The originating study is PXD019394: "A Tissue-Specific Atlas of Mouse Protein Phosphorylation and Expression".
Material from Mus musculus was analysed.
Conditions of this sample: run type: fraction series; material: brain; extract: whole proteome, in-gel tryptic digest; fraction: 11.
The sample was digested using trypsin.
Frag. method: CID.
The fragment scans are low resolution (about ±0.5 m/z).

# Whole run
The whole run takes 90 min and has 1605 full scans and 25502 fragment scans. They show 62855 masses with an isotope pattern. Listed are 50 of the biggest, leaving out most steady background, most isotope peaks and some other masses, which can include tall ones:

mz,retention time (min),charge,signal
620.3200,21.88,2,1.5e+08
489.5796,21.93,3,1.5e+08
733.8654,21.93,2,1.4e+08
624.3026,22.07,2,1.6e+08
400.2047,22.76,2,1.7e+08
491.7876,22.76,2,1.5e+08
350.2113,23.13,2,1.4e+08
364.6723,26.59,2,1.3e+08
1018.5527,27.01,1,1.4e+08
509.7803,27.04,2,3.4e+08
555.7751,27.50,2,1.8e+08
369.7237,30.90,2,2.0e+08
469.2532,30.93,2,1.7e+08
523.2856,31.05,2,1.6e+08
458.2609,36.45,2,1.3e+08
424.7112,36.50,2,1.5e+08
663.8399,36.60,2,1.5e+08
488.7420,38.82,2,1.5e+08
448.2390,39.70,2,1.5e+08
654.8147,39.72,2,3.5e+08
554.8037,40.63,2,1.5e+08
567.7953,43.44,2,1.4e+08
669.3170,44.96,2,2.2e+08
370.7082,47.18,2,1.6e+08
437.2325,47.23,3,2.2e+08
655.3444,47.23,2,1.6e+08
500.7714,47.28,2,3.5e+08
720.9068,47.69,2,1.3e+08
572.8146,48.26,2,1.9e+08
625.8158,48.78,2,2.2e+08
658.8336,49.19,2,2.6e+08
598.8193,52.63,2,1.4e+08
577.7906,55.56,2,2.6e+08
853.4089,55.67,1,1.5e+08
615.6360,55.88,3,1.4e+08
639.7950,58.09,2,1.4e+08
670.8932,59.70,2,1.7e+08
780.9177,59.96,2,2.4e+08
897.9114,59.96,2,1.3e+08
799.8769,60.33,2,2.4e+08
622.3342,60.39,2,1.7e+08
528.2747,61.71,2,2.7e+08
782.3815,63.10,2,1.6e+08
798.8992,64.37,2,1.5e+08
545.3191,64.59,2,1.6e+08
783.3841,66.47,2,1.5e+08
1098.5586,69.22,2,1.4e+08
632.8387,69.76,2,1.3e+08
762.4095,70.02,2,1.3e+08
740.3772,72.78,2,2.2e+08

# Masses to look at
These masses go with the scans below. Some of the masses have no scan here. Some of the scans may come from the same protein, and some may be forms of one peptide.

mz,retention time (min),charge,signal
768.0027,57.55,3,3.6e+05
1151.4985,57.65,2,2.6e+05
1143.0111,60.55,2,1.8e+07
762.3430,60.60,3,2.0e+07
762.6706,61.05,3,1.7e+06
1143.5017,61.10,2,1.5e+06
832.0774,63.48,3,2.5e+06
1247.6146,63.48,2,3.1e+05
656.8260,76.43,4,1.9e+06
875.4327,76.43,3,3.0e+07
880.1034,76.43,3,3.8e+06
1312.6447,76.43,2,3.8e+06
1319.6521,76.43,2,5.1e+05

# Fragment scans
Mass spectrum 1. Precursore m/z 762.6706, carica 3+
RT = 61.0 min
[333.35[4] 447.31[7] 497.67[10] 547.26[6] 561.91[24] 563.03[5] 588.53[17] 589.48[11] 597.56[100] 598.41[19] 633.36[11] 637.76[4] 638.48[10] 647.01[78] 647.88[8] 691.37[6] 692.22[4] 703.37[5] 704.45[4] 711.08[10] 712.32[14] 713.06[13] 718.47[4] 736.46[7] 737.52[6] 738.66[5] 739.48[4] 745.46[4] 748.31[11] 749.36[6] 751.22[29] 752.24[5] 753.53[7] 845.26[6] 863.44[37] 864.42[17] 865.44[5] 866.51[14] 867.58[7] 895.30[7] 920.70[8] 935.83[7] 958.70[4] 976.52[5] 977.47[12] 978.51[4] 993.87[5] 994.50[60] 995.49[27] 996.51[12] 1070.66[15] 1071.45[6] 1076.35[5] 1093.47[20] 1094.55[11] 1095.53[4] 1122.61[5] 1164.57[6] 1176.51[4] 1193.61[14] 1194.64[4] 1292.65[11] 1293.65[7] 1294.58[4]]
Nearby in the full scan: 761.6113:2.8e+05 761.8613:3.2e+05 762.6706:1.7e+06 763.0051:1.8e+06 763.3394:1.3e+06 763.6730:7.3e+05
Peak assignments: 333.35 -> y3 | 447.31 -> y4 | 633.36 -> y6 | 748.31 -> y7 | 863.44 -> y8 | 1093.47 -> y10 | 547.26 -> y10^2 | 1164.57 -> y11 | 711.08 -> y13^2 | 866.51 -> b7 | 1122.61 -> b9 | 561.91 -> b9^2 | 1193.61 -> b10 | 597.56 -> b10^2 | 712.32 -> b12^2 | 588.53 -> b10-18^2 | 703.37 -> b12-18^2 | 497.67 -> y9^2 or b8^2 | 647.01 -> y12^2 or b11^2 | 977.47 -> b17^2 or b8-17 | 994.50 -> b8 or y9 | 1070.66 -> b19^2 or y19-18^2 | 1292.65 -> b11 or y12 | 749.36 -> y7+i | 864.42 -> y8+i | 867.58 -> b7+i | 1094.55 -> y10+i | 1194.64 -> b10+i
Candidate: QFYDQALQQAVMDDDANN[+0.9840]AK, probability 0.75; else QFYDQALQQAVMDDDAN[+0.9840]NAK, probability 0.20
Same sequence; the site is what is uncertain.
Protein: CD81 antigen (Cd81, P35762)

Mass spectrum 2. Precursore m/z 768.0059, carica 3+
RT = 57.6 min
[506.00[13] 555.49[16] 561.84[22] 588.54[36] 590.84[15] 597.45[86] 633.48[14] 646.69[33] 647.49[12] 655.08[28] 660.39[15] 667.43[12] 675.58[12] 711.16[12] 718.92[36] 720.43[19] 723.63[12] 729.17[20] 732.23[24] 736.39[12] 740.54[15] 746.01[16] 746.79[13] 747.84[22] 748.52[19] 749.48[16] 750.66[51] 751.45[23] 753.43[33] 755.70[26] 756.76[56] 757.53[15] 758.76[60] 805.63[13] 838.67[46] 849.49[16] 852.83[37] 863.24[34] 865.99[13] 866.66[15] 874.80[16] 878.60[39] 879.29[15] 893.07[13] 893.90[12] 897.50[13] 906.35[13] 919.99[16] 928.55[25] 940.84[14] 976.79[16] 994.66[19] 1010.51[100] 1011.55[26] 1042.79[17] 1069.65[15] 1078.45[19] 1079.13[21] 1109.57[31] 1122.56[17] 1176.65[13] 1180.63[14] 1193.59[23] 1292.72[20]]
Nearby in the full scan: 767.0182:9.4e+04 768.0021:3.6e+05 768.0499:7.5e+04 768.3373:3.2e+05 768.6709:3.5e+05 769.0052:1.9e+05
Peak assignments: 633.48 -> y6 | 748.52 -> y7 | 863.24 -> y8 | 1010.51 -> y9 | 506.00 -> y9^2 | 1109.57 -> y10 | 555.49 -> y10^2 | 1180.63 -> y11 | 590.84 -> y11^2 | 655.08 -> y12^2 | 718.92 -> y13^2 | 874.80 -> y16^2 | 753.43 -> b6 | 994.66 -> b8 | 1122.56 -> b9 | 1193.59 -> b10 | 597.45 -> b10^2 | 1292.72 -> b11 | 646.69 -> b11^2 | 720.43 -> b12^2 | 893.07 -> b15^2 | 928.55 -> b16^2 | 736.39 -> b6-17 | 849.49 -> b7-17 | 588.54 -> b10-18^2 | 1078.45 -> b19^2 or y19-18^2 | 1011.55 -> y9+i
Candidate: QFYDQALQQAVM[+15.9949]DDDAN[+0.9840]NAK, probability 0.50; else QFYDQALQQAVM[+15.9949]DDDANN[+0.9840]AK, probability 0.45
Same sequence; the site is what is uncertain.
Protein: CD81 antigen (Cd81, P35762)

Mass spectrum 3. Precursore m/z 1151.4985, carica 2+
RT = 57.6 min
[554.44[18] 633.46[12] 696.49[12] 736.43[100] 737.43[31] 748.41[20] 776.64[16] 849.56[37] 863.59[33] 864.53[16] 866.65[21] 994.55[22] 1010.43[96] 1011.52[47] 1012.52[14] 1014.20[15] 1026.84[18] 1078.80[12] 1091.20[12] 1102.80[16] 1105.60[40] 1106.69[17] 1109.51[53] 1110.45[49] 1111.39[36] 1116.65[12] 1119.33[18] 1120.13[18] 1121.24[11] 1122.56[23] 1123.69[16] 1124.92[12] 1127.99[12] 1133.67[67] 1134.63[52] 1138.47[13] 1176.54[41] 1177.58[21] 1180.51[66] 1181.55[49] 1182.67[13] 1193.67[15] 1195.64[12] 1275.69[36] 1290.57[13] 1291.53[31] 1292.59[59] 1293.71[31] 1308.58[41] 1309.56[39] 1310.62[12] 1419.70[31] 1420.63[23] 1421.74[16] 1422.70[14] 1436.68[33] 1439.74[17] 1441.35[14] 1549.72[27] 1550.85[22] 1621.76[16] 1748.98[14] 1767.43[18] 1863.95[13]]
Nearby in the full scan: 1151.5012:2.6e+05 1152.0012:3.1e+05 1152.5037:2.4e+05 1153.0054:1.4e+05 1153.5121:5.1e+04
Peak assignments: 633.46 -> y6 | 748.41 -> y7 | 1010.43 -> y9 | 1109.51 -> y10 | 1180.51 -> y11 | 1308.58 -> y12 | 1436.68 -> y13 | 1549.72 -> y14 | 1863.95 -> y17 | 1014.20 -> y18^2 | 994.55 -> b8 | 1122.56 -> b9 | 1193.67 -> b10 | 1292.59 -> b11 | 1439.74 -> b12 | 1290.57 -> y12-18 | 736.43 -> b6-17 | 1105.60 -> b9-17 | 1176.54 -> b10-17 | 1275.69 -> b11-17 | 737.43 -> b6-17+i | 1011.52 -> y9+i | 1106.69 -> b9-17+i | 1123.69 -> b9+i | 1177.58 -> b10-17+i | 1181.55 -> y11+i | 1293.71 -> b11+i | 1309.56 -> y12+i | 1550.85 -> y14+i
Candidate: QFYDQALQQAVM[+15.9949]DDDAN[+0.9840]NAK, probability 0.55; else QFYDQALQQAVM[+15.9949]DDDANN[+0.9840]AK, probability 0.40
Same sequence; the site is what is uncertain.
Protein: CD81 antigen (Cd81, P35762)

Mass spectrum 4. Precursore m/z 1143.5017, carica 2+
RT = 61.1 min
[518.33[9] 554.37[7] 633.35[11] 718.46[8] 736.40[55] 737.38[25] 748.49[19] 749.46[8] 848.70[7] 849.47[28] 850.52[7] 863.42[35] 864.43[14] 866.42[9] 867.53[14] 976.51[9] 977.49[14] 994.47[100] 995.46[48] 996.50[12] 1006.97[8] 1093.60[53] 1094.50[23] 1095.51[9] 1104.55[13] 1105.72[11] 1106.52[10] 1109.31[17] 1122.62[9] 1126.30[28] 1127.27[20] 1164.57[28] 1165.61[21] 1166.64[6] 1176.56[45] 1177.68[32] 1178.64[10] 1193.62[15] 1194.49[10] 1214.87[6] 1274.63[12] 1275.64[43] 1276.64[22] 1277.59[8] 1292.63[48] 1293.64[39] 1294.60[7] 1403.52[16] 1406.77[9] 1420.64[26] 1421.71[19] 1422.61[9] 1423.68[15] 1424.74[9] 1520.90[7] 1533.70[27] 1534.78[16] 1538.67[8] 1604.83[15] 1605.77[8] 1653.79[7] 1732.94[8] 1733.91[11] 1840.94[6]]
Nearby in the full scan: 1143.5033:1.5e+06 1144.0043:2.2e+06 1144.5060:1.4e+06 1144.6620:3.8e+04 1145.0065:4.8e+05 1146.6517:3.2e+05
Peak assignments: 518.33 -> y5 | 633.35 -> y6 | 748.49 -> y7 | 863.42 -> y8 | 1093.60 -> y10 | 1164.57 -> y11 | 1292.63 -> y12 | 1420.64 -> y13 | 1533.70 -> y14 | 1604.83 -> y15 | 1732.94 -> y16 | 554.37 -> b4 | 866.42 -> b7 | 1122.62 -> b9 | 1193.62 -> b10 | 1423.68 -> b12 | 1538.67 -> b13 | 1653.79 -> b14 | 736.40 -> b6-17 | 848.70 -> b7-18 | 849.47 -> b7-17 | 1104.55 -> b9-18 | 1176.56 -> b10-17 | 1406.77 -> b12-17 | 1520.90 -> b13-18 | 976.51 -> b8-18 or y9-18 | 977.49 -> b8-17 or y9-17 | 994.47 -> y9 or b8 | 1274.63 -> b11-18 or y12-18 | 1275.64 -> b11-17 or y12-17 | 737.38 -> b6-17+i | 749.46 -> y7+i | 850.52 -> b7-17+i | 864.43 -> y8+i | 1094.50 -> y10+i | 1165.61 -> y11+i | 1177.68 -> b10-17+i | 1194.49 -> b10+i | 1293.64 -> y12+i | 1421.71 -> y13+i | 1424.74 -> b12+i | 1534.78 -> y14+i | 1605.77 -> y15+i
Candidate: QFYDQALQQAVMDDDANN[+0.9840]AK, probability 0.60; else QFYDQALQQAVMDDDAN[+0.9840]NAK, probability 0.35
Same sequence; the site is what is uncertain.
Protein: CD81 antigen (Cd81, P35762)

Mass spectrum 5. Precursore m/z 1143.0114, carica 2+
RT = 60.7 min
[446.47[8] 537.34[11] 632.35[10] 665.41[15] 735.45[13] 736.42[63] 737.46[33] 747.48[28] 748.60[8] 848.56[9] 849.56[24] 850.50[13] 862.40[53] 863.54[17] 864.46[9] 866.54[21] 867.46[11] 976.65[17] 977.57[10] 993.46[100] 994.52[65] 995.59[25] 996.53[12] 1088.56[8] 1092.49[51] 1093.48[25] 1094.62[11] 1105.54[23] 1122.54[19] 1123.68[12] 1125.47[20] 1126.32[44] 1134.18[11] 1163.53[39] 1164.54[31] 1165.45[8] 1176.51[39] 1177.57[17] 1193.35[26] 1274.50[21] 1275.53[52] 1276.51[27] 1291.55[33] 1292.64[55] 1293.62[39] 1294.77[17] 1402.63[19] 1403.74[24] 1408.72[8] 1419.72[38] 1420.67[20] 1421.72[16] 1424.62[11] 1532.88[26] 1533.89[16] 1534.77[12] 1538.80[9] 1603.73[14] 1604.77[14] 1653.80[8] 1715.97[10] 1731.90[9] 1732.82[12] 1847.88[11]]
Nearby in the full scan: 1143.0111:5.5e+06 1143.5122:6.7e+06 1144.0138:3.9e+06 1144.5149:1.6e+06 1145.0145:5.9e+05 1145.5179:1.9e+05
Peak assignments: 632.35 -> y6 | 747.48 -> y7 | 862.40 -> y8 | 993.46 -> y9 | 1092.49 -> y10 | 1163.53 -> y11 | 1291.55 -> y12 | 1419.72 -> y13 | 1532.88 -> y14 | 1603.73 -> y15 | 1731.90 -> y16 | 1122.54 -> b9 | 1292.64 -> b11 | 1538.80 -> b13 | 1653.80 -> b14 | 1402.63 -> y13-17 | 537.34 -> b4-17 | 665.41 -> b5-17 | 735.45 -> b6-18 | 736.42 -> b6-17 | 848.56 -> b7-18 | 849.56 -> b7-17 | 1105.54 -> b9-17 | 866.54 -> b7 or y16^2 | 1134.18 -> precursor-18^2 | 737.46 -> b6-17+i | 748.60 -> y7+i | 850.50 -> b7-17+i | 863.54 -> y8+i | 1093.48 -> y10+i | 1123.68 -> b9+i | 1164.54 -> y11+i | 1293.62 -> b11+i | 1420.67 -> y13+i | 1533.89 -> y14+i | 1604.77 -> y15+i | 1732.82 -> y16+i
Candidate: QFYDQALQQAVMDDDANNAK, probability 0.99
Protein: CD81 antigen (Cd81, P35762)

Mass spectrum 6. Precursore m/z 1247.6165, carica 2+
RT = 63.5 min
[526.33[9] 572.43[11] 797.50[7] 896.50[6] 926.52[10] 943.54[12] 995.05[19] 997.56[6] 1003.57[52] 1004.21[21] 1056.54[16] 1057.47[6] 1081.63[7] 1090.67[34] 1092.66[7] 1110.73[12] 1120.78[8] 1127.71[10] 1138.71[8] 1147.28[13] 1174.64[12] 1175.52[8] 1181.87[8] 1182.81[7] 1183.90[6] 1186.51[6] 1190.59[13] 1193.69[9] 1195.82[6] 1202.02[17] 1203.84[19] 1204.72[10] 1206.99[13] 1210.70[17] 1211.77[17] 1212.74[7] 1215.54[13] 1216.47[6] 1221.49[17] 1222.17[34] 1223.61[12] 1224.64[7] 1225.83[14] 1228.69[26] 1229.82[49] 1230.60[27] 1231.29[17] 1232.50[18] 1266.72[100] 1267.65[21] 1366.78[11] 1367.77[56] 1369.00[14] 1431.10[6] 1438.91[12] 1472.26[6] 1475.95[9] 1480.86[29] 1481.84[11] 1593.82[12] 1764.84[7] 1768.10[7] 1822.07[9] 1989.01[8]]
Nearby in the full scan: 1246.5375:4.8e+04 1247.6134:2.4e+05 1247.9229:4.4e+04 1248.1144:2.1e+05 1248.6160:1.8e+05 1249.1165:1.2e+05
Peak assignments: 572.43 -> y4 | 943.54 -> y7 | 1056.54 -> y8 | 1266.72 -> y10 | 1367.77 -> y11 | 1480.86 -> y12 | 1593.82 -> y13 | 1764.84 -> y15 | 1822.07 -> y16 | 1003.57 -> y18^2 | 1090.67 -> y19^2 | 1147.28 -> y20^2 | 1190.59 -> y21^2 | 1127.71 -> b11 | 1228.69 -> b12 | 1438.91 -> b14 | 1174.64 -> b21^2 | 926.52 -> y7-17 | 1989.01 -> y18-17 | 1081.63 -> y19-18^2 | 1181.87 -> y21-18^2 | 997.56 -> b10-17 | 1210.70 -> b12-18 | 1110.73 -> b20^2 or b11-17 | 1057.47 -> y8+i | 1267.65 -> y10+i | 1481.84 -> y12+i
Candidate: NSLC[+71.0371]PSGGNILTPLLQQDC[+57.0215]HQK, probability 0.90
Protein: CD81 antigen (Cd81, P35762)

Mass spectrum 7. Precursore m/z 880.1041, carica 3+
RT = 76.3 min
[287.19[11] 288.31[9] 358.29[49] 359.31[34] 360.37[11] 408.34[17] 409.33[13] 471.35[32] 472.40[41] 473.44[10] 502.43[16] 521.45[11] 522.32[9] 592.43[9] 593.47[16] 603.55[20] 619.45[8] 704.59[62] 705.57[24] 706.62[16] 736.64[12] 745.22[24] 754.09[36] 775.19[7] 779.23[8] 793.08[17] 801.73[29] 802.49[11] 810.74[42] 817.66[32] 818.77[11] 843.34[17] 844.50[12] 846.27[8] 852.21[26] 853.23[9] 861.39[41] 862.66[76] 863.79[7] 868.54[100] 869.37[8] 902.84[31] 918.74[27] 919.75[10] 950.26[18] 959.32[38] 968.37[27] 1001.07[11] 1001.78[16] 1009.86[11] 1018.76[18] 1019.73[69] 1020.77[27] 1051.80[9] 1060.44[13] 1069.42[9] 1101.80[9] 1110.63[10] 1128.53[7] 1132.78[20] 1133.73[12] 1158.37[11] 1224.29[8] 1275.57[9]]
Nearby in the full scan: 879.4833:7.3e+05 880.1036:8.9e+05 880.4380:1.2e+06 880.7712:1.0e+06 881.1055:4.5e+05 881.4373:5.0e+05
Peak assignments: 288.31 -> y2 | 502.43 -> y4 | 603.55 -> y5 | 704.59 -> y6 | 817.66 -> y7 | 918.74 -> y8 | 1019.73 -> y9 | 1132.78 -> y10 | 754.09 -> b13^2 | 810.74 -> b14^2 | 968.37 -> b17^2 | 1018.76 -> b18^2 | 1069.42 -> b19^2 | 852.21 -> b15-18^2 | 1110.63 -> b20-18^2 | 358.29 -> a3 | 705.57 -> y6+i | 919.75 -> y8+i | 1020.77 -> y9+i | 1133.73 -> y10+i
Candidate: TFHETLNC[+57.0215]C[+71.0371]GSNALTTLTTTILR, probability 0.35; else something else, probability 0.65
Protein: CD81 antigen (Cd81, P35762), if the peptide is right

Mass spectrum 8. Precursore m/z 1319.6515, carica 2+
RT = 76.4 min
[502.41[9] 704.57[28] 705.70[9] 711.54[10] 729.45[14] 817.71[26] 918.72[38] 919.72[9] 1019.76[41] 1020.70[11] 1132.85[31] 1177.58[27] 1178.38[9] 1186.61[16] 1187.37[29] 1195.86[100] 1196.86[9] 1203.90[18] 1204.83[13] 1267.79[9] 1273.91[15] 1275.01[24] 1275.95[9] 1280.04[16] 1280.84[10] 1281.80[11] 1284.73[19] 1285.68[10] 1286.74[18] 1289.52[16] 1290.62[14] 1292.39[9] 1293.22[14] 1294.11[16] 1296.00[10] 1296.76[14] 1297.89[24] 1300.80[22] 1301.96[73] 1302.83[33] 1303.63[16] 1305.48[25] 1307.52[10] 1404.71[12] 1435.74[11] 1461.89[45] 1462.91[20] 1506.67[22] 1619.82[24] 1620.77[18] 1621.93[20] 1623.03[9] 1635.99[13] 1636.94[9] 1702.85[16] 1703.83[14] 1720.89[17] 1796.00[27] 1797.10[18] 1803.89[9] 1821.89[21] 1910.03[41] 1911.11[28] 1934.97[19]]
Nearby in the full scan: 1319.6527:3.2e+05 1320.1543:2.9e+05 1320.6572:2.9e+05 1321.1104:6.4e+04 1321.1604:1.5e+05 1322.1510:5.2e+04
Peak assignments: 502.41 -> y4 | 704.57 -> y6 | 817.71 -> y7 | 918.72 -> y8 | 1019.76 -> y9 | 1132.85 -> y10 | 1203.90 -> y11 | 1461.89 -> y14 | 1621.93 -> y15 | 1796.00 -> y16 | 1910.03 -> y17 | 1195.86 -> y21^2 | 729.45 -> b6 | 1177.58 -> b9 | 1435.74 -> b12 | 1506.67 -> b13 | 1619.82 -> b14 | 1720.89 -> b15 | 1821.89 -> b16 | 1934.97 -> b17 | 1300.80 -> y12-17 | 711.54 -> b6-18 | 1702.85 -> b15-18 | 1803.89 -> b16-18 | 705.70 -> y6+i | 919.72 -> y8+i | 1020.70 -> y9+i | 1178.38 -> b9+i | 1204.83 -> y11+i | 1462.91 -> y14+i | 1620.77 -> b14+i | 1623.03 -> y15+i | 1797.10 -> y16+i | 1911.11 -> y17+i
Candidate: TFHETLNC[+71.0371]C[+57.0215]GSNALTTLTTTILR, probability 0.90
Protein: CD81 antigen (Cd81, P35762)

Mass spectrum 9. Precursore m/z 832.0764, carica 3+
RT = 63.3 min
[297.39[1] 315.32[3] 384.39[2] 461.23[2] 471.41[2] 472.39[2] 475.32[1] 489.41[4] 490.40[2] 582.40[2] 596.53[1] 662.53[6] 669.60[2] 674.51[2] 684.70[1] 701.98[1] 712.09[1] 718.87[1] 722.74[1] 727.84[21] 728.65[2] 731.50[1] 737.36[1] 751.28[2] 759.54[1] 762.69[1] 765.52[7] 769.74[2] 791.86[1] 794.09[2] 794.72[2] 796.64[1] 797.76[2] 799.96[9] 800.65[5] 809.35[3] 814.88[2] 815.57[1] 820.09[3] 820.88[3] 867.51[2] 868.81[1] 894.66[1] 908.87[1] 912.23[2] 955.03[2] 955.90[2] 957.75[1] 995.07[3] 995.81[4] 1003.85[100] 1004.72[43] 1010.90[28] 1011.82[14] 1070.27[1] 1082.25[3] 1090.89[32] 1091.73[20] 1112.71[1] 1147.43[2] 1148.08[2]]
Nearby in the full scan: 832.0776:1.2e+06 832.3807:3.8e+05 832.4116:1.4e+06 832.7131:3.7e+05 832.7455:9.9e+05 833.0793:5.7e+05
Peak assignments: 955.03 -> y17^2 | 1003.85 -> y18^2 | 1090.89 -> y19^2 | 727.84 -> y19^3 | 315.32 -> b3 | 489.41 -> b4 | 461.23 -> a4 | 490.40 -> b4+i
Candidate: NSLC[+71.0371]PSGGNILTPLLQQDC[+57.0215]HQK, probability 0.40; else something else, probability 0.60
Protein: CD81 antigen (Cd81, P35762), if the peptide is right

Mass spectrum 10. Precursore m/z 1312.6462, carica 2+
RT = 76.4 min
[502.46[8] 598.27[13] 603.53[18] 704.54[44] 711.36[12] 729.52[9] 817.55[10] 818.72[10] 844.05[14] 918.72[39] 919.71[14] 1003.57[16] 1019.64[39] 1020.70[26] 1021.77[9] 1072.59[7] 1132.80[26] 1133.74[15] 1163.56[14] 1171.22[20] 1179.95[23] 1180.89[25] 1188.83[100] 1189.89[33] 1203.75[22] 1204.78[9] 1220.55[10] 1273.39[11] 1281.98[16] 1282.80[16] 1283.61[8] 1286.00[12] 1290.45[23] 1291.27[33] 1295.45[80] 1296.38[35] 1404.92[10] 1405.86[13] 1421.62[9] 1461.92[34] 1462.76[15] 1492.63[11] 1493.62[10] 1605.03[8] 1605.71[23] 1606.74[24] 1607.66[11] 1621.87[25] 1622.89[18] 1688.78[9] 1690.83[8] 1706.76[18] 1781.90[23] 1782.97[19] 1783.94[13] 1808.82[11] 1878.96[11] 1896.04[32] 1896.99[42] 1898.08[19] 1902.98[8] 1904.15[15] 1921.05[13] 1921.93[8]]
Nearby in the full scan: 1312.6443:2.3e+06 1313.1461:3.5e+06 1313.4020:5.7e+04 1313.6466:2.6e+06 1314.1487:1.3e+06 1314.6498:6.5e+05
Relative to scan 8, the neutral mass is about 14.01 Da lighter. Recurring here: that scan's y6, y7, y8, y9, y10, y11, y14 and y15. Moved by the same mass: scan 8's b9 to 1163.56, b12 to 1421.62, b13 to 1492.63, b14 to 1605.71, b15 to 1706.76.
Peak assignments: 502.46 -> y4 | 603.53 -> y5 | 704.54 -> y6 | 817.55 -> y7 | 918.72 -> y8 | 1019.64 -> y9 | 1132.80 -> y10 | 1203.75 -> y11 | 1404.92 -> y13 | 1461.92 -> y14 | 1621.87 -> y15 | 1781.90 -> y16 | 1896.04 -> y17 | 1188.83 -> y21^2 | 729.52 -> b6 | 1003.57 -> b8 | 1163.56 -> b9 | 1220.55 -> b10 | 1421.62 -> b12 | 1492.63 -> b13 | 1605.71 -> b14 | 1706.76 -> b15 | 1878.96 -> y17-17 | 598.27 -> b5-18 | 711.36 -> b6-18 | 1290.45 -> b11-17 | 1688.78 -> b15-18 | 1902.98 -> b17-18 | 919.71 -> y8+i | 1020.70 -> y9+i | 1133.74 -> y10+i | 1204.78 -> y11+i | 1462.76 -> y14+i | 1493.62 -> b13+i | 1606.74 -> b14+i | 1622.89 -> y15+i | 1782.97 -> y16+i | 1896.99 -> y17+i
Candidate: TFHETLNC[+57.0215]C[+57.0215]GSNALTTLTTTILR, probability 0.99
Protein: CD81 antigen (Cd81, P35762)

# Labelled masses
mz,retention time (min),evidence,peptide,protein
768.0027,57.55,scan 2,QFYDQALQQAVM[+15.9949]DDDAN[+0.9840]NAK (site uncertain),Cd81
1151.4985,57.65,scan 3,QFYDQALQQAVM[+15.9949]DDDAN[+0.9840]NAK (site uncertain),Cd81
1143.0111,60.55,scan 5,QFYDQALQQAVMDDDANNAK,Cd81
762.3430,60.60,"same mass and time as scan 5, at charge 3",QFYDQALQQAVMDDDANNAK,Cd81
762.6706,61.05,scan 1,QFYDQALQQAVMDDDANN[+0.9840]AK (site uncertain),Cd81
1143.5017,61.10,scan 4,QFYDQALQQAVMDDDANN[+0.9840]AK (site uncertain),Cd81
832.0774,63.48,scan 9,NSLC[+71.0371]PSGGNILTPLLQQDC[+57.0215]HQK (only a guess),"Cd81, if the peptide is right"
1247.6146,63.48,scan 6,NSLC[+71.0371]PSGGNILTPLLQQDC[+57.0215]HQK,Cd81
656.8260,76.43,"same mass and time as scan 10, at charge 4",TFHETLNC[+57.0215]C[+57.0215]GSNALTTLTTTILR,Cd81
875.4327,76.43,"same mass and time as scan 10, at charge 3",TFHETLNC[+57.0215]C[+57.0215]GSNALTTLTTTILR,Cd81
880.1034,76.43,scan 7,TFHETLNC[+57.0215]C[+71.0371]GSNALTTLTTTILR (only a guess),"Cd81, if the peptide is right"
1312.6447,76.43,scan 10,TFHETLNC[+57.0215]C[+57.0215]GSNALTTLTTTILR,Cd81
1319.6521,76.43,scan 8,TFHETLNC[+71.0371]C[+57.0215]GSNALTTLTTTILR,Cd81

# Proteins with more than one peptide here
- Scans 1, 2, 3, 4, 5, 6, 8 and 10: 3 peptides of CD81 antigen (Cd81, P35762). These scans cover residues 125-144 and 149-193 of its 236 residues. Scans 7 and 9 may belong here too.